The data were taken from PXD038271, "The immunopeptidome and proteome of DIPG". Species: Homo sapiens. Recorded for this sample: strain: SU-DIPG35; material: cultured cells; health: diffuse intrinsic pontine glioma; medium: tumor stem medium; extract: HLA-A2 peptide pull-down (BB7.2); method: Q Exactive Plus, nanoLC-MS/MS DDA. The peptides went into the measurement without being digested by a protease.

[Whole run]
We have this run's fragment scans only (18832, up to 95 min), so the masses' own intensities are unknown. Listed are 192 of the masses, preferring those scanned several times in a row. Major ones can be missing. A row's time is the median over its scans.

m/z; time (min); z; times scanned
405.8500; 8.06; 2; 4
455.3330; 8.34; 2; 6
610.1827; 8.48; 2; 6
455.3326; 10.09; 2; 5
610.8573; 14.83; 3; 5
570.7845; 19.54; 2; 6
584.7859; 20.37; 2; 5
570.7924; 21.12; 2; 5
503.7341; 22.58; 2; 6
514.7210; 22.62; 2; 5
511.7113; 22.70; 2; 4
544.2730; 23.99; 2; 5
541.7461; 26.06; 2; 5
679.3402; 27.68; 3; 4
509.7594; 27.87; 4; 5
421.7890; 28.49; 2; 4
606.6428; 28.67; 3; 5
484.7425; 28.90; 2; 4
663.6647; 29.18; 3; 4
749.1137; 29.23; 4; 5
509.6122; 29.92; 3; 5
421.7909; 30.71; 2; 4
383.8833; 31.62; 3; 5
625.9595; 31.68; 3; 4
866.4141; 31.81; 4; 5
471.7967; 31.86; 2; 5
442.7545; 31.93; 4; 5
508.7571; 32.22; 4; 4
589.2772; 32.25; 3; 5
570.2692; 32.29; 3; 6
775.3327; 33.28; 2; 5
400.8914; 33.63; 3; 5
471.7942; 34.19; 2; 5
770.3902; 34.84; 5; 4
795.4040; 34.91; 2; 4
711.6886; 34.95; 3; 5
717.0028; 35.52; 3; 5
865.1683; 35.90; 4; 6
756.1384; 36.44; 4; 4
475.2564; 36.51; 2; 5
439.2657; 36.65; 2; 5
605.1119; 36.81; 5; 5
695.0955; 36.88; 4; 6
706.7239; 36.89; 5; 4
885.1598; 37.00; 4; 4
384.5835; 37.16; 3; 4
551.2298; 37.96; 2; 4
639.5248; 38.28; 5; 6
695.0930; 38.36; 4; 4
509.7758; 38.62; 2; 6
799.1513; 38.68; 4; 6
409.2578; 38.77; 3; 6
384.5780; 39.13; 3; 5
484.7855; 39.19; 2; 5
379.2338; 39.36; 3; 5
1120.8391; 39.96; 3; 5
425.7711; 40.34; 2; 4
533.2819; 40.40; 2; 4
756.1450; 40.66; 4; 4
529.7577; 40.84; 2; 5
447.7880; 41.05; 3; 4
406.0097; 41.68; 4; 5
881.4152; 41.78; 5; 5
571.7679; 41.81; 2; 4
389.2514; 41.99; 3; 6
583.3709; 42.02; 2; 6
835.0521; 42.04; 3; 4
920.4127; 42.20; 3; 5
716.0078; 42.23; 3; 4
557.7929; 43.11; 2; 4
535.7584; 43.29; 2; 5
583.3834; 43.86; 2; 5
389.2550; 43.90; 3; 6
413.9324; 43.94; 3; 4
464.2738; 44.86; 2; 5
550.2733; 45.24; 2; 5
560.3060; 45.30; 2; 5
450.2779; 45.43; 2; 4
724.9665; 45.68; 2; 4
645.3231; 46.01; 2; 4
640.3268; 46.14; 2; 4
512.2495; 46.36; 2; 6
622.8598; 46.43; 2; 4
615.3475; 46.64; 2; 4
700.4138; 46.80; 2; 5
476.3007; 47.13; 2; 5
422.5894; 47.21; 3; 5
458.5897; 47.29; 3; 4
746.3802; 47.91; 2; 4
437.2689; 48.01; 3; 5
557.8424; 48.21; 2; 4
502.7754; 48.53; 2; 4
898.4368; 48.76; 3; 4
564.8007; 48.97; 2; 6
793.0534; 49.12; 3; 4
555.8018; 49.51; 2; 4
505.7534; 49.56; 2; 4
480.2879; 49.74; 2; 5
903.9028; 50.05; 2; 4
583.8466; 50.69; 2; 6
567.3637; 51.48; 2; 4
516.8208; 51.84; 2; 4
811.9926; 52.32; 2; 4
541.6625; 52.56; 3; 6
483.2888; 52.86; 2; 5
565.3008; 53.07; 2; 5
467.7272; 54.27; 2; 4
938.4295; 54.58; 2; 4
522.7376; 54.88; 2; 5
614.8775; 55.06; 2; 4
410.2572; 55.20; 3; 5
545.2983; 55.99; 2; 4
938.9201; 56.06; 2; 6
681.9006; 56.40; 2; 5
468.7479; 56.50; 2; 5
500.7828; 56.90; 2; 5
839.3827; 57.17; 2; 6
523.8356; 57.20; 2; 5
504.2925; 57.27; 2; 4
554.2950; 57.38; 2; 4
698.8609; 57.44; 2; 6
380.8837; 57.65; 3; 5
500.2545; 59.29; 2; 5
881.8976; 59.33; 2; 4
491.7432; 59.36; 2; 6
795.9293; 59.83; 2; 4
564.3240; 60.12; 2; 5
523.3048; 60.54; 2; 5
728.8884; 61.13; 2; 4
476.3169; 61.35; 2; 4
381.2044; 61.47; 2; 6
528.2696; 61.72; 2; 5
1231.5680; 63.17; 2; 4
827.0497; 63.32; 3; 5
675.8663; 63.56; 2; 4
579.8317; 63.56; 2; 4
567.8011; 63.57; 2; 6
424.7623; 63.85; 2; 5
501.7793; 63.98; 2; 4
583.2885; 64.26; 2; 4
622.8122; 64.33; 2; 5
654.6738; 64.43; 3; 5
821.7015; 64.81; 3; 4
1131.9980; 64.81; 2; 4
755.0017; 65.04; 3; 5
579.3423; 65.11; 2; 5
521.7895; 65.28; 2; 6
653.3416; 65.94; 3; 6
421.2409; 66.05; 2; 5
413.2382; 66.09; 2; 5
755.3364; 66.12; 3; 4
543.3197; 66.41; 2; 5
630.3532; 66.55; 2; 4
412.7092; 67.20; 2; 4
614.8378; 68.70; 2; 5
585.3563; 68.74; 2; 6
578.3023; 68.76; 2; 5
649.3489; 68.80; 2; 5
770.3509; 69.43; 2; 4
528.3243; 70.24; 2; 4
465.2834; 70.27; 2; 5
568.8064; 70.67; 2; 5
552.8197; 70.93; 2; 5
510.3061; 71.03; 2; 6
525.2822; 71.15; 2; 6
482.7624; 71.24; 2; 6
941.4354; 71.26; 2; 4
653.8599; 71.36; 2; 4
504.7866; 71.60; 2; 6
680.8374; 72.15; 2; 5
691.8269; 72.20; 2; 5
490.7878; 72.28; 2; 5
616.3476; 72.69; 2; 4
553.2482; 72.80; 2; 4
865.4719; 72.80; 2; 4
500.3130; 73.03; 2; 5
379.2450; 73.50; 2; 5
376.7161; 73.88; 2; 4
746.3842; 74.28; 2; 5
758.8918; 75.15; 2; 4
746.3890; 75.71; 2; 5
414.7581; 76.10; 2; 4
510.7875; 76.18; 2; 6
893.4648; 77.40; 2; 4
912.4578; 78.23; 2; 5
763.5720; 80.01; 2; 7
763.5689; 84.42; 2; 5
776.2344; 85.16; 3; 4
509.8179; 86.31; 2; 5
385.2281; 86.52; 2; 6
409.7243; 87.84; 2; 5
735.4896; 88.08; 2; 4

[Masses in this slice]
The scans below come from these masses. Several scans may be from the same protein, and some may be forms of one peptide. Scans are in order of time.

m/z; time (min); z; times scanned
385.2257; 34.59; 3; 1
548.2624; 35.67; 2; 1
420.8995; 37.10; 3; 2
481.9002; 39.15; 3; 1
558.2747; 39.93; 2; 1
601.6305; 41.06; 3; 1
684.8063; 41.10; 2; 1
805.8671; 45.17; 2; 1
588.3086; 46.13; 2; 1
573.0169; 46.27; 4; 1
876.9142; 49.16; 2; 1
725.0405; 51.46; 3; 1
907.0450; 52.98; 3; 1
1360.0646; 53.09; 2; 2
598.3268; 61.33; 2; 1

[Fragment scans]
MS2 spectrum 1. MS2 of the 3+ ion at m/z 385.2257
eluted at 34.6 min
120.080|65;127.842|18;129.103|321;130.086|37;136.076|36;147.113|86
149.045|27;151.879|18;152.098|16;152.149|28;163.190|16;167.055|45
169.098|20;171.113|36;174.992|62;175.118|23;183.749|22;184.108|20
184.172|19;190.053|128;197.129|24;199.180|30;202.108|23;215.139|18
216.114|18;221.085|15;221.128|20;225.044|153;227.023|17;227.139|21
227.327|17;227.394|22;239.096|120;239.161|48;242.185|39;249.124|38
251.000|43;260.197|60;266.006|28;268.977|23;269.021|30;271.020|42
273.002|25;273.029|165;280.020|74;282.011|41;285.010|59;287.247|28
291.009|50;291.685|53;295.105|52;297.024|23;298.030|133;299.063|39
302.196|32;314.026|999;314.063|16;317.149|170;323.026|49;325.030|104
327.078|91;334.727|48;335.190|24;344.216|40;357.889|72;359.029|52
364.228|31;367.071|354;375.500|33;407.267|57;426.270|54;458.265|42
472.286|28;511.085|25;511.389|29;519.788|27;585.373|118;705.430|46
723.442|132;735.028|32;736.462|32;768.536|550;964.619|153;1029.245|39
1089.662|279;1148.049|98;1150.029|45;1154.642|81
What each peak is: 120.080 (immonium F), 129.103 (y(1)-H2O), 130.086 (y(1)-NH3), 147.113 (y(1)), 190.053 (b(1)), 242.185 (y(2)-H2O), 260.197 (y(2)), 407.267 (y(3)), 426.270 (y(7)^2+), 705.430 (y(6)-H2O), 723.442 (y(6)), 964.619 (y(8))
Putative peptide: (+42.01)-M(+15.99)LKSKTFLK - high
Protein: Exosome complex exonuclease RRP44 (DIS3, Q9Y2L1)

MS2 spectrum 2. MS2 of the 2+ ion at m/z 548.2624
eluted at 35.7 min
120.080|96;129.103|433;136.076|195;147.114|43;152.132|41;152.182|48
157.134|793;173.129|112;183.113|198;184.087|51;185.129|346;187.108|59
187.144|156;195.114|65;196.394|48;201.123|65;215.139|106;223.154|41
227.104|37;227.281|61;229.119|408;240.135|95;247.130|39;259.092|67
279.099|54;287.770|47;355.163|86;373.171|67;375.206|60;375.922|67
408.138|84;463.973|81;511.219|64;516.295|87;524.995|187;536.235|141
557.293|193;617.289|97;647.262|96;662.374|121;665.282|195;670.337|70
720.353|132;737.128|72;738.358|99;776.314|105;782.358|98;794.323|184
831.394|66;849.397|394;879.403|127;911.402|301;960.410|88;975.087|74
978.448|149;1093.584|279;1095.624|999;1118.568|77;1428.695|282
What each peak is: 136.076 (immonium Y), 157.134 (a(2)), 185.129 (b(2)), 229.119 (y(2)-H2O), 247.130 (y(2)), 355.163 (internal EKD-H2O), 373.171 (internal EKD), 408.138 (internal DYE), 536.235 (internal EKDY), 557.293 (b(5)), 720.353 (b(6)), 782.358 (y(6)), 831.394 (b(7)-H2O), 849.397 (b(7)), 911.402 (y(7)), 978.448 (b(8))
Putative peptide: ALEKDYEEV - very high
Protein: Tubulin alpha-1B chain (TUBA1B, P68363) (or a close relative)

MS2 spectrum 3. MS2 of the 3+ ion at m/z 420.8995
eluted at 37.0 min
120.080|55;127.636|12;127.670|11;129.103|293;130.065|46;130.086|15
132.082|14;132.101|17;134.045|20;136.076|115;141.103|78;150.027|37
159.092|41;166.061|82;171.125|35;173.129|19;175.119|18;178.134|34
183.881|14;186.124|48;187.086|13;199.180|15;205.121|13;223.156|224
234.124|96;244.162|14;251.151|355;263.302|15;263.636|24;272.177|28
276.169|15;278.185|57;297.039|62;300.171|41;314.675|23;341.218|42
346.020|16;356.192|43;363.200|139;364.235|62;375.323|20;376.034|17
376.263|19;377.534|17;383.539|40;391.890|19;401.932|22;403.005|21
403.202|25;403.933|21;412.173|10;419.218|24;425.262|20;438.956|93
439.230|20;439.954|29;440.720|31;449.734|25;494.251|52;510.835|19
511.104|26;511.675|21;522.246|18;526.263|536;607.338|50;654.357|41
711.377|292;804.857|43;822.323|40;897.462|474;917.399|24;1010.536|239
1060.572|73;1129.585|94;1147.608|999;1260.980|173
What each peak is: 136.076 (immonium Y), 159.092 (immonium W), 186.124 (internal GK), 223.156 (a(2)), 251.151 (b(2)), 263.636 (y(4)^2+), 272.177 (internal IW-CO), 300.171 (internal IW), 356.192 (y(6)^2+), 363.200 (y(3)), 364.235 (b(3)), 440.720 (y(7)-NH3^2+), 494.251 (internal HIWG), 526.263 (y(4)), 607.338 (b(5)), 654.357 (y(5)), 711.377 (y(6)), 897.462 (y(7)), 1010.536 (y(8)), 1129.585 (y(9)-H2O), 1147.608 (y(9))
Putative peptide: LHIWGKYTRS - very high
Protein: Protein transport protein Sec61 subunit beta (SEC61B, P60468)

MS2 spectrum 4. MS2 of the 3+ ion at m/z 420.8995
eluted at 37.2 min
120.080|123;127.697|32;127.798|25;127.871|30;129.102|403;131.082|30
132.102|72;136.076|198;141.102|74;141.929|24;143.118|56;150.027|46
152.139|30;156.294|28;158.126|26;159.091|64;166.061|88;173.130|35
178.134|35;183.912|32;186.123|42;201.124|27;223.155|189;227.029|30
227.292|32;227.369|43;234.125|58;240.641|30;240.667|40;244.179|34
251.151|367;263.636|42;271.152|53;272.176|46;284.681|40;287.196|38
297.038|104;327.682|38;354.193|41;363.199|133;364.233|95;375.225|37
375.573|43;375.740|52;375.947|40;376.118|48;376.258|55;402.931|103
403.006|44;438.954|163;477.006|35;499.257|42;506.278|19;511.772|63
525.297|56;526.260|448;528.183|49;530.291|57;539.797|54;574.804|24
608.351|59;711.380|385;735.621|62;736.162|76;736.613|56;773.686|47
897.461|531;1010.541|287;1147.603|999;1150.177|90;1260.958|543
Same precursor as scan 3 and at about the same time. Recurring here: scan 3's b(3), y(3), y(4), y(4)^2+, y(6), y(7), y(8) and y(9).
What each peak is: 136.076 (immonium Y), 159.091 (immonium W), 186.123 (internal GK), 223.155 (a(2)), 251.151 (b(2)), 263.636 (y(4)^2+), 327.682 (y(5)^2+), 363.199 (y(3)), 364.233 (b(3)), 526.260 (y(4)), 711.380 (y(6)), 897.461 (y(7)), 1010.541 (y(8)), 1147.603 (y(9))
Putative peptide: LHIWGKYTRS - very high
Protein: Protein transport protein Sec61 subunit beta (SEC61B, P60468)

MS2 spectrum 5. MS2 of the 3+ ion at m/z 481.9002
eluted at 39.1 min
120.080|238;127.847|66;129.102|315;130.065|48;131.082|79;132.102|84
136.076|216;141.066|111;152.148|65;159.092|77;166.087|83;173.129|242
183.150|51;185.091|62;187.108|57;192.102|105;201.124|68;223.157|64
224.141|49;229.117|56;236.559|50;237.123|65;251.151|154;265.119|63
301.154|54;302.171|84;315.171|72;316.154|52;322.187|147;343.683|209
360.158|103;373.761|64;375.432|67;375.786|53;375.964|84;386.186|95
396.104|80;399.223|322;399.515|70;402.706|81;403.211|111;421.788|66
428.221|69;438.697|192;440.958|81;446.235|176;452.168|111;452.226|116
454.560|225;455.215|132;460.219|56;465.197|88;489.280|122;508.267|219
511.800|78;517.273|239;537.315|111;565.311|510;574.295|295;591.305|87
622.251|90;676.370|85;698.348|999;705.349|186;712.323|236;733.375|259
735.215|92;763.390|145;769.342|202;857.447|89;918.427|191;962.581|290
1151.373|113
What each peak is: 120.080 (immonium F), 159.092 (immonium W), 166.087 (y(1)), 322.187 (y(2)), 386.186 (b(9)-H2O^2+), 428.221 (b(4)-H2O), 446.235 (b(4)), 489.280 (a(5)), 508.267 (y(3)), 517.273 (b(5)), 574.295 (b(6)), 591.305 (y(4)-CH4SO), 705.349 (y(6)-CH4SO), 712.323 (y(5)), 769.342 (y(6))
Putative peptide: RTTSAGTGGM(+15.99)WRF - very high
Protein: Protein transport protein Sec61 subunit beta (SEC61B, P60468)

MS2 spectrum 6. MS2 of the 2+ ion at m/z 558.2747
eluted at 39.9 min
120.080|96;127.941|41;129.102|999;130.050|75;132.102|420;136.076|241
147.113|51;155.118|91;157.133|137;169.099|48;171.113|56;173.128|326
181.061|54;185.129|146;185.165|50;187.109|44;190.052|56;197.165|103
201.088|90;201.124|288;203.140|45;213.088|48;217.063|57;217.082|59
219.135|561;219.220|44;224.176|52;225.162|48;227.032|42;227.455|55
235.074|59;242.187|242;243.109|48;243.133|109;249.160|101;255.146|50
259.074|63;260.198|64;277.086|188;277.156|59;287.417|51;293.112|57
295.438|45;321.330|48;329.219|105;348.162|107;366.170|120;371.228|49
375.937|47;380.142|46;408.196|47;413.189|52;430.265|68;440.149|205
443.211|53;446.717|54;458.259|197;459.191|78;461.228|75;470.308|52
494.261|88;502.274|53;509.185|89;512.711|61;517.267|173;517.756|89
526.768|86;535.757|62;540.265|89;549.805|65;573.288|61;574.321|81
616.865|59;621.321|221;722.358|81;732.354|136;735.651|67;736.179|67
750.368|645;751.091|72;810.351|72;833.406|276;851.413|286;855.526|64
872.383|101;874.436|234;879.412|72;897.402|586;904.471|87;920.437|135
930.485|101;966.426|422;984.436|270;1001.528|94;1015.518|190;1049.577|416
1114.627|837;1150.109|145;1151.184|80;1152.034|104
What each peak is: 132.102 (y(1)), 136.076 (immonium Y), 201.124 (y(2)-H2O), 219.135 (y(2)), 224.176 (b(2)-H2O), 225.162 (b(2)-NH3), 242.187 (b(2)), 329.219 (b(3)), 348.162 (y(3)-H2O), 366.170 (y(3)), 430.265 (a(4)), 440.149 (internal YEM(+15.99)), 458.259 (b(4)), 509.185 (internal SEYE), 621.321 (b(5)), 732.354 (b(6)-H2O), 750.368 (b(6)), 810.351 (y(7)-CH4SO), 833.406 (b(7)-CH4SO), 897.402 (b(7)), 920.437 (b(8)-CH4SO), 966.426 (b(8)-H2O), 984.436 (b(8))
Putative peptide: KLSEYEM(+15.99)SI - very high
Protein: Outer mitochondrial transmembrane helix translocase (ATAD1, Q8NBU5)

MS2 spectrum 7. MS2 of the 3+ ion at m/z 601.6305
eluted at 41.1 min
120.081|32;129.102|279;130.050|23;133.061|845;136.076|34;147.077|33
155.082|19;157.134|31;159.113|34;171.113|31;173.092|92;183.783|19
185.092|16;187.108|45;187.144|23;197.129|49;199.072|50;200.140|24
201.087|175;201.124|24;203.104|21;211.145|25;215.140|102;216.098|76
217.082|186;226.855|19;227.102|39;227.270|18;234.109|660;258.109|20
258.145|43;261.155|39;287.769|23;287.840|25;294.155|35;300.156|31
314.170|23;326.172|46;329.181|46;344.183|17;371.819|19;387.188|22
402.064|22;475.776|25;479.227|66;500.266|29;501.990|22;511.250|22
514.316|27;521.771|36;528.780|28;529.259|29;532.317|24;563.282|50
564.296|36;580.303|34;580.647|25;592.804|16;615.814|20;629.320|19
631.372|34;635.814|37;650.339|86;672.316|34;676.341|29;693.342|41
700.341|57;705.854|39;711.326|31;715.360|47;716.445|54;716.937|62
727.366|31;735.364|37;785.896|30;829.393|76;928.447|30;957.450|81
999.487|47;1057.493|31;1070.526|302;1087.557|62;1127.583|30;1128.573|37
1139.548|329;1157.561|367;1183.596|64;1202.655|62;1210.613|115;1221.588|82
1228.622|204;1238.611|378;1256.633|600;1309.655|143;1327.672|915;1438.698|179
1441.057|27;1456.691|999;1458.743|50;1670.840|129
What each peak is: 133.061 (y(1)), 136.076 (immonium Y), 159.113 (internal SV-CO), 171.113 (internal VA), 173.092 (a(2)), 187.108 (internal SV), 187.144 (internal IT-CO), 197.129 (internal IT-H2O), 200.140 (internal KA), 201.087 (b(2)), 201.124 (internal LS), 215.140 (internal IT), 216.098 (y(2)-H2O), 217.082 (y(2)-NH3), 234.109 (y(2)), 258.109 (internal EQ), 258.145 (internal EK), 300.156 (internal VAE), 314.170 (internal AEI), 326.172 (internal EIT-H2O), 329.181 (b(3)), 344.183 (internal EIT), 387.188 (internal SVAE), 479.227 (b(8)^2+), 500.266 (internal KAYH), 529.259 (y(5)-H2O), 563.282 (b(5)), 629.320 (y(6)-NH3), 693.342 (y(12)-H2O^2+), 700.341 (b(6)), 715.360 (y(7)-H2O), 829.393 (b(7)), 957.450 (b(8)), 1070.526 (b(9)), 1139.548 (b(10)-H2O), 1157.561 (b(10)), 1238.611 (b(11)-H2O), 1256.633 (b(11)), 1309.655 (b(12)-H2O), 1327.672 (b(12)), 1438.698 (b(13)-H2O), 1456.691 (b(13)), 1670.840 (b(15))
Putative peptide: AEKAYHEQLSVAEITN - very high
Protein: Tubulin alpha-1B chain (TUBA1B, P68363) (or a close relative)

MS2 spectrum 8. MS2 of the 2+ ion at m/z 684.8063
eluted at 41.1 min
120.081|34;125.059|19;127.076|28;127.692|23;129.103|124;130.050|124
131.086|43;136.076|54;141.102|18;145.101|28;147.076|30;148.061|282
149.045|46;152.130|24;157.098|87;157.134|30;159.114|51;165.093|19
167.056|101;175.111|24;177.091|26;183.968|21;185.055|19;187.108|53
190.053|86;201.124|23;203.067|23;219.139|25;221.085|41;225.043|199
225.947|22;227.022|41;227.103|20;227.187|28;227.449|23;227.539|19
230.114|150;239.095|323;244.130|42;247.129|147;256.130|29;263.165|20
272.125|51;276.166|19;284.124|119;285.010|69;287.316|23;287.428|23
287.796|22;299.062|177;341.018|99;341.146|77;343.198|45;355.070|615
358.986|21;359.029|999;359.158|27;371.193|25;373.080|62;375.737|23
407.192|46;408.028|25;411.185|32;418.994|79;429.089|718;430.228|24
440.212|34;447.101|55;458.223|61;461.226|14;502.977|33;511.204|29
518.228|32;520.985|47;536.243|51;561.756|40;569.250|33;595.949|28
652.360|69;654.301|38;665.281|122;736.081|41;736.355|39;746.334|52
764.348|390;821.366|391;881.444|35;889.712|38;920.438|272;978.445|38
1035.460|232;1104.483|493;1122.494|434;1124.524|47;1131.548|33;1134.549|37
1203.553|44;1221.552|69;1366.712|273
What each peak is: 130.050 (y(1)-H2O), 136.076 (immonium Y), 148.061 (y(1)), 227.103 (b(2)-NH3), 244.130 (b(2)), 247.129 (y(2)), 272.125 (internal GVD), 359.158 (internal GVDS), 371.193 (internal VGVD), 407.192 (b(3)), 411.185 (b(7)^2+), 518.228 (b(9)^2+), 536.243 (b(4)), 561.756 (b(10)^2+), 665.281 (b(5)), 736.355 (a(6)), 746.334 (b(6)-H2O), 764.348 (b(6)), 821.366 (b(7)), 920.438 (b(8)), 1035.460 (b(9)), 1104.483 (b(10)-H2O), 1122.494 (b(10)), 1203.553 (b(11)-H2O), 1221.552 (b(11))
Putative peptide: KDYEEVGVDSVE - very high
Protein: Tubulin alpha-1B chain (TUBA1B, P68363) (or a close relative)

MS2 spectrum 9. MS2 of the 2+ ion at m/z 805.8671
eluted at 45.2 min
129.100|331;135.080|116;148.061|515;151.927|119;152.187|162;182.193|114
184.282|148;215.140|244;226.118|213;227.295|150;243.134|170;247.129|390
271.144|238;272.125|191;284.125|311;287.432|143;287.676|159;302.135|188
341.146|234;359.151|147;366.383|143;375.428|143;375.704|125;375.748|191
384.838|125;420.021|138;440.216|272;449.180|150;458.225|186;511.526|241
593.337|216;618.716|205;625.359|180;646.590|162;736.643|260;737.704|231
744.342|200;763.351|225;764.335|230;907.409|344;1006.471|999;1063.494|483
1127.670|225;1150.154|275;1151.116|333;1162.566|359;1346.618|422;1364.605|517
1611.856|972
Compared with scan 8, the neutral mass is about 242.12 Da heavier. Recurring here: scan 8's y(1) and y(2). Shifted by that mass: that scan's b(5) to 907.409 (b(7) here), b(6) to 1006.471 (b(8) here), b(7) to 1063.494 (b(9) here), b(8) to 1162.566 (b(10) here), b(10) to 1364.605 (b(12) here).
What each peak is: 148.061 (y(1)), 215.140 (a(2)), 243.134 (b(2)), 247.129 (y(2)), 272.125 (internal GVD), 284.125 (internal VDS-H2O), 302.135 (internal VDS), 907.409 (b(7)), 1006.471 (b(8)), 1063.494 (b(9)), 1162.566 (b(10)), 1346.618 (b(12)-H2O), 1364.605 (b(12))
Putative peptide: LEKDYEEVGVDSVE - very high
Protein: Tubulin alpha-1B chain (TUBA1B, P68363) (or a close relative)

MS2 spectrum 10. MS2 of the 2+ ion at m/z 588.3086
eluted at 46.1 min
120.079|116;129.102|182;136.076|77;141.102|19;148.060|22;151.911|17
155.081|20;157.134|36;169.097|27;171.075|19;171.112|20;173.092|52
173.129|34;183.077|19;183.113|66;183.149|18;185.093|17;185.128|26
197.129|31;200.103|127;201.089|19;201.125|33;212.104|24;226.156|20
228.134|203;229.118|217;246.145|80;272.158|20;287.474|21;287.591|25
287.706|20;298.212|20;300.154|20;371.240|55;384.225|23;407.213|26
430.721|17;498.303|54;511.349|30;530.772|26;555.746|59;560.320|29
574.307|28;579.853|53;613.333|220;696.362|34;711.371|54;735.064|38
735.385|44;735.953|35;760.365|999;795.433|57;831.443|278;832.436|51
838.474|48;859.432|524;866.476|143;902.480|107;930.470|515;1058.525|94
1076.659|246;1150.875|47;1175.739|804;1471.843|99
What each peak is: 171.112 (internal VA), 200.103 (internal AQ), 228.134 (y(2)-H2O), 229.118 (y(2)-NH3), 246.145 (y(2)), 300.154 (y(3)-NH3), 498.303 (b(4)), 613.333 (b(5)), 696.362 (b(6)-CH4SO), 760.365 (b(6)), 795.433 (b(7)-CH4SO), 831.443 (a(7)), 859.432 (b(7)), 866.476 (b(8)-CH4SO), 902.480 (a(8)), 930.470 (b(8)), 1058.525 (b(9))
Putative peptide: RLIDDM(+15.99)VAQV - very high
Protein: Isocitrate dehydrogenase [NADP], mitochondrial (IDH2, P48735)

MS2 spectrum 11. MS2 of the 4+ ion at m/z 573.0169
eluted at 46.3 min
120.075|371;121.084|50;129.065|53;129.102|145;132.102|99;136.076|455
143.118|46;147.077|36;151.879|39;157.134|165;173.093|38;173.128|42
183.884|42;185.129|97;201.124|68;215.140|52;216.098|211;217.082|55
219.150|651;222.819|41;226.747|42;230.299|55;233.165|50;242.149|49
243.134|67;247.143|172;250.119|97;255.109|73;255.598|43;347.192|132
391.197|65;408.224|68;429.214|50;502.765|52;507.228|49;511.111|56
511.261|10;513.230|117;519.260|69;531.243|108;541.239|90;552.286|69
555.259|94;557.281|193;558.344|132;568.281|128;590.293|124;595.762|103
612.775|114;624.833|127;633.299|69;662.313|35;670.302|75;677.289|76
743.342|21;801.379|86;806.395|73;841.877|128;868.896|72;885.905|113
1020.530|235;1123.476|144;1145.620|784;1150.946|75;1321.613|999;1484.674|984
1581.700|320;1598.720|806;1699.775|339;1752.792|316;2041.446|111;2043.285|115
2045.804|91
What each peak is: 132.102 (y(1)), 136.076 (immonium Y), 173.093 (internal AT), 215.140 (internal LT), 216.098 (internal SQ), 219.150 (a(2)), 243.134 (y(2)-H2O), 247.143 (b(2)), 391.197 (b(4)), 513.230 (y(4)), 519.260 (b(5)), 568.281 (y(9)^2+), 590.293 (b(6)), 806.395 (y(6)), 841.877 (y(14)-NH3^2+), 885.905 (y(15)^2+), 1020.530 (y(8)), 1321.613 (y(11)), 1484.674 (y(12)), 1581.700 (y(13)-NH3), 1598.720 (y(13)), 1699.775 (y(14)), 1752.792 (y(15)-H2O)
Putative peptide: FVGSQATNYGEDLTRHHDEL - very high
Protein: Reticulocalbin-3 (RCN3, Q96D15)

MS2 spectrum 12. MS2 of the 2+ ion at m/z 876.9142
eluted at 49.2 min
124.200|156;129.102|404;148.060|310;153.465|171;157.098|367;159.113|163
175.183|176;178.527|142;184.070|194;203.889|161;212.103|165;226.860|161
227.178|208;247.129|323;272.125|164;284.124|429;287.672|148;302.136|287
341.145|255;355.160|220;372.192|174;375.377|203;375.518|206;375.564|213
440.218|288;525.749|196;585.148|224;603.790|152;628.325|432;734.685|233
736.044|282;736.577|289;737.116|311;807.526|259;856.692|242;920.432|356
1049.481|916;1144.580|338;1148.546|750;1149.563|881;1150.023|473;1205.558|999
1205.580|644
Against scan 9, this peptide measures about 142.09 Da heavier. The peaks in common include that scan's y(1) and y(2). Moved by the same mass: that scan's b(7) to 1049.481 (b(9) here), b(8) to 1148.546 (b(10) here).
What each peak is: 148.060 (y(1)), 247.129 (y(2)), 272.125 (internal GVD), 284.124 (internal VDS-H2O), 302.136 (internal VDS), 628.325 (b(6)), 920.432 (b(8)), 1049.481 (b(9)), 1148.546 (b(10)), 1205.558 (b(11))
Putative peptide: AALEKDYEEVGVDSVE - high
Protein: Tubulin alpha-1B chain (TUBA1B, P68363) (or a close relative)

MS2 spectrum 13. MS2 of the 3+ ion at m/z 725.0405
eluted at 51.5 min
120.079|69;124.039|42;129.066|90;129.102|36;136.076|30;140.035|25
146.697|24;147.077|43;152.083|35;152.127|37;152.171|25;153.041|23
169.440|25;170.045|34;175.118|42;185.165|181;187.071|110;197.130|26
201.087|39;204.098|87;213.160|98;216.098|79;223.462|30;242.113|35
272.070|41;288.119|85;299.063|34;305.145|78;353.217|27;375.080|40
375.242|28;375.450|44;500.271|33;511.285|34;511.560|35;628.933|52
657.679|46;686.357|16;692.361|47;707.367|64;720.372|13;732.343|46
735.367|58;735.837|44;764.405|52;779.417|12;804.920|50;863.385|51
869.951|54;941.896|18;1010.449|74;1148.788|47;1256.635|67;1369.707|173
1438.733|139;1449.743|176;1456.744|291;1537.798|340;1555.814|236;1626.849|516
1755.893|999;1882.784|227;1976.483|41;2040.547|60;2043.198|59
What each peak is: 136.076 (immonium Y), 185.165 (a(2)), 187.071 (y(2)-NH3), 201.087 (internal AE), 204.098 (y(2)), 213.160 (b(2)), 216.098 (internal TN), 288.119 (y(3)-NH3), 305.145 (y(3)), 353.217 (b(4)-H2O), 500.271 (b(5)), 804.920 (b(15)-H2O^2+), 1256.635 (b(11)), 1369.707 (b(12)), 1438.733 (b(13)-H2O), 1456.744 (b(13)), 1537.798 (b(14)-H2O), 1555.814 (b(14)), 1626.849 (b(15)), 1755.893 (b(16))
Putative peptide: VISAEKAYHEQLSVAEITNA - very high
Protein: Tubulin alpha-1B chain (TUBA1B, P68363) (or a close relative)

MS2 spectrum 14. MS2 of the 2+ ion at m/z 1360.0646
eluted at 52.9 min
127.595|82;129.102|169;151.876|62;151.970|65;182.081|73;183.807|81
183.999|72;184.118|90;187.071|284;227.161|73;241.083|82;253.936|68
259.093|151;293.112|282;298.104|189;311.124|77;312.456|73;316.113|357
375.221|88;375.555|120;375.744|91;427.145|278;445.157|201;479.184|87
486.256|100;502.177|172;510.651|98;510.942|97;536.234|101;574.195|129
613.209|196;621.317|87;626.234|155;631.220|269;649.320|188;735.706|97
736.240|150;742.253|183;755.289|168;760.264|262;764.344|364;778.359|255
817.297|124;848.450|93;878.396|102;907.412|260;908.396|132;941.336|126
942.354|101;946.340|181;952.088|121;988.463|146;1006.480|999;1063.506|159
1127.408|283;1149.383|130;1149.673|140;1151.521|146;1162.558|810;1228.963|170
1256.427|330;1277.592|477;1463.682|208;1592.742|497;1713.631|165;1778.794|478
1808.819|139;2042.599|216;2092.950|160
Against scan 9, this peptide measures about 1108.39 Da heavier. The peaks in common include scan 9's b(7), b(8), b(9) and b(10).
What each peak is: 182.081 (y(1)), 187.071 (internal EG), 241.083 (internal EE-H2O), 259.093 (internal EE), 293.112 (y(2)-H2O), 298.104 (internal EGE-H2O), 311.124 (y(2)), 316.113 (internal EGE), 445.157 (internal EGEE), 479.184 (y(4)-H2O), 486.256 (b(4)), 536.234 (internal EKDY), 626.234 (y(5)), 649.320 (b(5)), 778.359 (b(6)), 907.412 (b(7)), 941.336 (y(8)), 988.463 (b(8)-H2O), 1006.480 (b(8)), 1063.506 (b(9)), 1127.408 (y(10)), 1162.558 (b(10)), 1256.427 (y(11)), 1277.592 (b(11)), 1463.682 (b(13)), 1592.742 (b(14)), 1713.631 (y(16)), 1778.794 (b(16))
Putative peptide: LEKDYEEVGVDSVEGEGEEEGEEY - very high
Protein: Tubulin alpha-1B chain (TUBA1B, P68363) (or a close relative)

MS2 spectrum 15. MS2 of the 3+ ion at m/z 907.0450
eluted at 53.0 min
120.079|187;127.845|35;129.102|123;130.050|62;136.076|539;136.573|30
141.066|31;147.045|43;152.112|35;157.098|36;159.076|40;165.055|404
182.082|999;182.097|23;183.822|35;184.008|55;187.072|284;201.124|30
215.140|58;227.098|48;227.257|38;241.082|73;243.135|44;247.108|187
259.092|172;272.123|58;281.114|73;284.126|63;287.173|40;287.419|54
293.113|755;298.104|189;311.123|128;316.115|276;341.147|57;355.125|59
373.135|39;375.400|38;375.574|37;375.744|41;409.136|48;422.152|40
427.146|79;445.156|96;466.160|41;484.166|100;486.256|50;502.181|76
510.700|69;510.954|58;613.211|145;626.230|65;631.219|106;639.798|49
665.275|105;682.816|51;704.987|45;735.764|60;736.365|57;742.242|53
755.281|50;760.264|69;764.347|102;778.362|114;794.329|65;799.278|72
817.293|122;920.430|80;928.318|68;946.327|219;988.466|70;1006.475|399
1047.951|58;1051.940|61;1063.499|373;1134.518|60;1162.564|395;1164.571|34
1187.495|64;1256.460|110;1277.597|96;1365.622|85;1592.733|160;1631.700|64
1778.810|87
The same neutral mass as scan 14, in a different charge state and at about the same time. The peaks in common include that scan's b(9), b(10), b(11), b(14), b(16), y(1), y(2) and y(5).
What each peak is: 129.102 (internal VG-CO), 136.076 (immonium Y), 157.098 (internal VG), 159.076 (internal EG-CO), 182.082 (y(1)), 187.072 (internal EG), 215.140 (a(2)), 241.082 (internal EE-H2O), 243.135 (b(2)), 259.092 (internal EE), 272.123 (internal GVD), 293.113 (y(2)-H2O), 298.104 (internal EGE-H2O), 311.123 (y(2)), 316.115 (internal EGE), 373.135 (internal EGEG), 422.152 (y(3)-H2O), 445.156 (internal EGEE), 486.256 (b(4)), 626.230 (y(5)), 682.816 (b(12)^2+), 755.281 (y(6)), 778.362 (b(6)), 988.466 (b(8)-H2O), 1006.475 (b(8)), 1063.499 (b(9)), 1162.564 (b(10)), 1256.460 (y(11)), 1277.597 (b(11)), 1592.733 (b(14)), 1778.810 (b(16))
Putative peptide: LEKDYEEVGVDSVEGEGEEEGEEY - very high
Protein: Tubulin alpha-1B chain (TUBA1B, P68363) (or a close relative)

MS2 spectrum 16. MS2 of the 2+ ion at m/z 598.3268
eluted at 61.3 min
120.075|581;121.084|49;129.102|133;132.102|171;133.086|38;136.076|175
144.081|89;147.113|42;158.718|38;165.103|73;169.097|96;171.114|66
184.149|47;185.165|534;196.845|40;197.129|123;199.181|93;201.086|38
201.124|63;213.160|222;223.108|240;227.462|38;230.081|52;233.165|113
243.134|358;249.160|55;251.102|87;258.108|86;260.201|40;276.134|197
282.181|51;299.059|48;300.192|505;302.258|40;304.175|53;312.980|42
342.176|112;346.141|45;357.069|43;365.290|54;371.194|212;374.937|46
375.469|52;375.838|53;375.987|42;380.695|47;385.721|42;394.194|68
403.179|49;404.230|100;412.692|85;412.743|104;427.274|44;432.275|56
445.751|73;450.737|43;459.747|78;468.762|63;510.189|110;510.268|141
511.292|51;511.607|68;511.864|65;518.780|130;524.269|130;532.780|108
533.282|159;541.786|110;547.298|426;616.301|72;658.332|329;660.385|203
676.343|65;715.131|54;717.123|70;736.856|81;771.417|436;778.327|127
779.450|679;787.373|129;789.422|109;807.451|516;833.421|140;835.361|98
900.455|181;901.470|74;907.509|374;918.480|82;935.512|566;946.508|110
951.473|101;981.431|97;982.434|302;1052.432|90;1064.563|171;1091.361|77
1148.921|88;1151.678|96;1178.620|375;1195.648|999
What each peak is: 132.102 (y(1)), 243.134 (y(2)-H2O), 304.175 (b(2)), 371.194 (y(3)-H2O), 404.230 (b(6)^2+), 432.275 (b(3)), 459.747 (b(7)-NH3^2+), 524.269 (b(8)-NH3^2+), 532.780 (b(8)^2+), 547.298 (b(4)), 660.385 (b(5)), 807.451 (b(6)), 918.480 (b(7)-NH3), 935.512 (b(7)), 1064.563 (b(8)), 1195.648 (p)
Putative peptide: RFKDIFQEI - very high
Protein: Isocitrate dehydrogenase [NADP], mitochondrial (IDH2, P48735) (or a close relative)

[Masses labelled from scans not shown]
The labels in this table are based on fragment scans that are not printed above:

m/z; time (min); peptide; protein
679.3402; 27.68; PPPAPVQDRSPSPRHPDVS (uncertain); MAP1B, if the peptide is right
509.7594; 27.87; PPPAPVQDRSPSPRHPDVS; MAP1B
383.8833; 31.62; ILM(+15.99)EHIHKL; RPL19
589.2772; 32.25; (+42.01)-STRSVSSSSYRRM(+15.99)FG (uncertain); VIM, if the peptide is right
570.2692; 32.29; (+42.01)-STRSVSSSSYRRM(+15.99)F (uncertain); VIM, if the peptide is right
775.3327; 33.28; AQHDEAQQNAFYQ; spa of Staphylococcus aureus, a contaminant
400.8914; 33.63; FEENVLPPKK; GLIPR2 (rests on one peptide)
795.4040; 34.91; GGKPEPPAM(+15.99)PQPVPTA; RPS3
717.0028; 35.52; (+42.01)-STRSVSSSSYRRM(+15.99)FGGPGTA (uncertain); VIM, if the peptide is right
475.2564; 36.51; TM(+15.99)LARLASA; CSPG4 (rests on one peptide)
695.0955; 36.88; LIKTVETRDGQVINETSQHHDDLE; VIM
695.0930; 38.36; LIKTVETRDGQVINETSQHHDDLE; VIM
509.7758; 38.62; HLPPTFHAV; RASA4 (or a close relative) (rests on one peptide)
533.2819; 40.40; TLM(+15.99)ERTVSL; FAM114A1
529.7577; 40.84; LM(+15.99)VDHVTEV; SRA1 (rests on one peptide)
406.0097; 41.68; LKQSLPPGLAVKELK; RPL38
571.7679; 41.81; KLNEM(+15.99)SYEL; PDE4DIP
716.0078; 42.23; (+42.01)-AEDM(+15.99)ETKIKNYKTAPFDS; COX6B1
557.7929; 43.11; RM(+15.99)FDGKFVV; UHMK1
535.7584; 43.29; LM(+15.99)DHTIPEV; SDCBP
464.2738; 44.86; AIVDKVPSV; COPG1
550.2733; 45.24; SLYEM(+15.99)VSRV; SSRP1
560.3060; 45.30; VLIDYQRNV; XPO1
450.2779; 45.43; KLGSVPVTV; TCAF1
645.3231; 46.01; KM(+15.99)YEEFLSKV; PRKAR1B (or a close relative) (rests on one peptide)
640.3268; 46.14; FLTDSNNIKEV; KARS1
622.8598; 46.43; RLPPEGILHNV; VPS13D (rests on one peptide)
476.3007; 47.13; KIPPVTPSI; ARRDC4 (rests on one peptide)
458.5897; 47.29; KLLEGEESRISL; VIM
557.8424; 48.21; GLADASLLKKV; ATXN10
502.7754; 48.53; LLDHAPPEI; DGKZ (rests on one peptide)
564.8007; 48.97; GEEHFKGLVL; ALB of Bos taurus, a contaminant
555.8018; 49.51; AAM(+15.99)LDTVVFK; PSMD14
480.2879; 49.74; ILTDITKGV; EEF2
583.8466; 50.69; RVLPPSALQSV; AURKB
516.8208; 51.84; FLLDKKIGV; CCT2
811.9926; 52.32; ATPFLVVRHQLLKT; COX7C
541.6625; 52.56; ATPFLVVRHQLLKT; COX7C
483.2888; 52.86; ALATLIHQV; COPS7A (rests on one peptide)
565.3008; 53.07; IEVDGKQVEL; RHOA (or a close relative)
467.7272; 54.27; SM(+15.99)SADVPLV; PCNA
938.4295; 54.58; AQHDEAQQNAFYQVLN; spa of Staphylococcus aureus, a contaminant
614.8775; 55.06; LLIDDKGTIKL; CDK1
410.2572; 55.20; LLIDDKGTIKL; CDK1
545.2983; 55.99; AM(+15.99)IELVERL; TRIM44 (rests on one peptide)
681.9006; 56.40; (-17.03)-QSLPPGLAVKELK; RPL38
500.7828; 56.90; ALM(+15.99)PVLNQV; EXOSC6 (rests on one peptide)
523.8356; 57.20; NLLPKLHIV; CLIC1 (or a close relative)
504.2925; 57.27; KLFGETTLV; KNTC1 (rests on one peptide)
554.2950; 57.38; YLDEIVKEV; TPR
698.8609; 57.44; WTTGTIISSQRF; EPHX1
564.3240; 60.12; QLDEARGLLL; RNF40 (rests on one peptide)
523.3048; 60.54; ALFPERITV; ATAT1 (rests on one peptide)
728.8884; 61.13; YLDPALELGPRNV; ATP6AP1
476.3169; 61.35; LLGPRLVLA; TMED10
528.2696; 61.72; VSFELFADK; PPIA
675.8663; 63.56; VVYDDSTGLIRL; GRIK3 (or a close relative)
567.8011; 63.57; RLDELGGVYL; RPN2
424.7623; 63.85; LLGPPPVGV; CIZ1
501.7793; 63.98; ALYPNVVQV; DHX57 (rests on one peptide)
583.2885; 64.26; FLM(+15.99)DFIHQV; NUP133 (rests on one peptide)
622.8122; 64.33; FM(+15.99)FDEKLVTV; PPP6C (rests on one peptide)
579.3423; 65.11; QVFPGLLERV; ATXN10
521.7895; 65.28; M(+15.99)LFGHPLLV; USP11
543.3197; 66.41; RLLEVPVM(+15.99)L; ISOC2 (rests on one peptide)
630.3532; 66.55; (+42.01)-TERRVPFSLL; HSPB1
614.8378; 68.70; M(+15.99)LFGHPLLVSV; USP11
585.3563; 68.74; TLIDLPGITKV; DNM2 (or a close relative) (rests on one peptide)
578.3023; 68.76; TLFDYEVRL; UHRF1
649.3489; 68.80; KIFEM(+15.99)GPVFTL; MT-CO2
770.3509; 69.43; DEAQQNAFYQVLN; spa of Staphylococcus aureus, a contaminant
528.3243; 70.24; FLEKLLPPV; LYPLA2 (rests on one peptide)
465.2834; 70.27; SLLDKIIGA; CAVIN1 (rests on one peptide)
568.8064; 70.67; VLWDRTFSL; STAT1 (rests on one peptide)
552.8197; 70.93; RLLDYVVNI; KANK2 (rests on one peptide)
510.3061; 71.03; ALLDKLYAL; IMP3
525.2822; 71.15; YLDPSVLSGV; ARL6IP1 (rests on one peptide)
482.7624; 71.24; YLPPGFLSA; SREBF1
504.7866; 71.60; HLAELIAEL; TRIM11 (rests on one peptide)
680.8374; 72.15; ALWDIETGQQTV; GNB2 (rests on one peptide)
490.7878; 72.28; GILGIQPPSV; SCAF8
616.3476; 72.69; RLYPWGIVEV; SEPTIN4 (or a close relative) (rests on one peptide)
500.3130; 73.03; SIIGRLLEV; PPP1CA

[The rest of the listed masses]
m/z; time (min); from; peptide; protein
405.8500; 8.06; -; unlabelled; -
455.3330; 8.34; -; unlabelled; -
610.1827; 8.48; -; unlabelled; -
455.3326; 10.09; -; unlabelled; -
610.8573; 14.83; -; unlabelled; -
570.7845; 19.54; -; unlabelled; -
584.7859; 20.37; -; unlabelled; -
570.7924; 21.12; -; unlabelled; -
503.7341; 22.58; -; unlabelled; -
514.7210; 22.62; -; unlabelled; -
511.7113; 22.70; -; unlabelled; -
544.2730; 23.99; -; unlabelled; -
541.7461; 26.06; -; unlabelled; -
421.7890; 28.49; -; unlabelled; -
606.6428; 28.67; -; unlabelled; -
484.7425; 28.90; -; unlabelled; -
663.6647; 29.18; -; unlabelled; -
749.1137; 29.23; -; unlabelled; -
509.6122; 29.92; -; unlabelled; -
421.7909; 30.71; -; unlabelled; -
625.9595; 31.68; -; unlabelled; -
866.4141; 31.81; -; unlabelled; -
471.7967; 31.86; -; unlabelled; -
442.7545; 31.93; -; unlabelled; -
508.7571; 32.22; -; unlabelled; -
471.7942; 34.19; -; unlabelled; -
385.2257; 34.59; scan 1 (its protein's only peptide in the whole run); (+42.01)-M(+15.99)LKSKTFLK; DIS3 (rests on one peptide)
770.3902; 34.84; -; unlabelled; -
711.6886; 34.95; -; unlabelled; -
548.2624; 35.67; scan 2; ALEKDYEEV; TUBA1B (or a close relative)
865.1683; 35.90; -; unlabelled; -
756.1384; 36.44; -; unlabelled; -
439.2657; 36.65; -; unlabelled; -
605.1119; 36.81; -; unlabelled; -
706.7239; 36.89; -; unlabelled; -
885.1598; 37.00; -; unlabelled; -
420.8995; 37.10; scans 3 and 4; LHIWGKYTRS; SEC61B
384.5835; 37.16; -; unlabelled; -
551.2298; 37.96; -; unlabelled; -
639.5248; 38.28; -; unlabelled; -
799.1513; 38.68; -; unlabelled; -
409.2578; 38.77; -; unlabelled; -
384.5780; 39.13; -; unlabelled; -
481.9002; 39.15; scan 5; RTTSAGTGGM(+15.99)WRF; SEC61B
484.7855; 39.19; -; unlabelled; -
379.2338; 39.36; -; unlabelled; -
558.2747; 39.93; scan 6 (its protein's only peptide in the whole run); KLSEYEM(+15.99)SI; ATAD1 (rests on one peptide)
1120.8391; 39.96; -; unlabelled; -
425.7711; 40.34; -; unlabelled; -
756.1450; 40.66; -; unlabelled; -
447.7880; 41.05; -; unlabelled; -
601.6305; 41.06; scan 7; AEKAYHEQLSVAEITN; TUBA1B (or a close relative)
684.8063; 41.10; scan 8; KDYEEVGVDSVE; TUBA1B (or a close relative)
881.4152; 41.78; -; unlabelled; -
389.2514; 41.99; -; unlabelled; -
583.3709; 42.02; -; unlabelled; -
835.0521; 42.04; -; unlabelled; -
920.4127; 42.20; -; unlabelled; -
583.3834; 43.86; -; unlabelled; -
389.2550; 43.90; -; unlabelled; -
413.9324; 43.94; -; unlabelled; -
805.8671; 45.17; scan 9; LEKDYEEVGVDSVE; TUBA1B (or a close relative)
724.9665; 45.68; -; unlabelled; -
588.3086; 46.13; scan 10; RLIDDM(+15.99)VAQV; IDH2
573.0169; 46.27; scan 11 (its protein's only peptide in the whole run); FVGSQATNYGEDLTRHHDEL; RCN3 (rests on one peptide)
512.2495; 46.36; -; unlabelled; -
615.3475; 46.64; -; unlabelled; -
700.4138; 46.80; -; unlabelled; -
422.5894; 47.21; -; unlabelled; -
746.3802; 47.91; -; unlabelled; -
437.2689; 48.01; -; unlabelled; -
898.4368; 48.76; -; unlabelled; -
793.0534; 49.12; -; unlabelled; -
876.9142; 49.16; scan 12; AALEKDYEEVGVDSVE; TUBA1B (or a close relative)
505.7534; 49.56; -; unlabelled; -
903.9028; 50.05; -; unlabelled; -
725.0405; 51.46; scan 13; VISAEKAYHEQLSVAEITNA; TUBA1B (or a close relative)
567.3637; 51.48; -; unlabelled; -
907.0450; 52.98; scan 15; LEKDYEEVGVDSVEGEGEEEGEEY; TUBA1B (or a close relative)
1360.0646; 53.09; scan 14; LEKDYEEVGVDSVEGEGEEEGEEY; TUBA1B (or a close relative)
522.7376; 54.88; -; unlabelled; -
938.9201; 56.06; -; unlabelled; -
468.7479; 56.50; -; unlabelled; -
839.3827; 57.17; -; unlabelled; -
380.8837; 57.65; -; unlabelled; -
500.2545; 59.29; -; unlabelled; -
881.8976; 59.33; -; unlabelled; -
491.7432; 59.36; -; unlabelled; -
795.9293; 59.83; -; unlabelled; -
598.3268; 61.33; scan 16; RFKDIFQEI; IDH2 (or a close relative)
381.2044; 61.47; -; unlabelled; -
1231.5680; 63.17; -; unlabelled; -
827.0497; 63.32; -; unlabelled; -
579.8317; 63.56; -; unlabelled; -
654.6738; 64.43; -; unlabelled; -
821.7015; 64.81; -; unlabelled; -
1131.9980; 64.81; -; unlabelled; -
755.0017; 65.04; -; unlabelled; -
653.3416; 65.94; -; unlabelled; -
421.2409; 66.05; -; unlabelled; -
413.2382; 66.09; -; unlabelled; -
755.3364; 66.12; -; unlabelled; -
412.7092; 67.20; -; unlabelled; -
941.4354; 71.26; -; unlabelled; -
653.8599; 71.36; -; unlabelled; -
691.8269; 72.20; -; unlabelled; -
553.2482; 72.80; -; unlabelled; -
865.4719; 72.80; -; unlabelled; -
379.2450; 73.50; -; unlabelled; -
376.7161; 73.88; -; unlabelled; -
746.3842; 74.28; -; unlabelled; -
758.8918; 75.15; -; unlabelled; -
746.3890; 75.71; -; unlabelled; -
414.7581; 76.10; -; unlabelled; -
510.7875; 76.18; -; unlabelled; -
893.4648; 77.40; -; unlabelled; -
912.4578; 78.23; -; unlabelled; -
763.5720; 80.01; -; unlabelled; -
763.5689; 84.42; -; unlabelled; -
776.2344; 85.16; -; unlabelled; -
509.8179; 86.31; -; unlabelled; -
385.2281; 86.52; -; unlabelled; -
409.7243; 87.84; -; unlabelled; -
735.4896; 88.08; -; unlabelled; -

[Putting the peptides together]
- Scans 2, 7, 8, 9, 12, 13, 14 and 15: 7 peptides of Tubulin alpha-1B chain (TUBA1B, P68363). These scans cover residues 275-294 and 426-451 of its 451 residues. Each could also come from a close relative.
- Scans 3, 4 and 5: 2 peptides of Protein transport protein Sec61 subunit beta (SEC61B, P60468). These scans cover residues 46-58 and 87-96 of its 96 residues.
- Scans 10 and 16: 2 peptides of Isocitrate dehydrogenase [NADP], mitochondrial (IDH2, P48735). These scans cover residues 261-269 and 288-297 of its 452 residues. 1 of the peptides could also come from a close relative.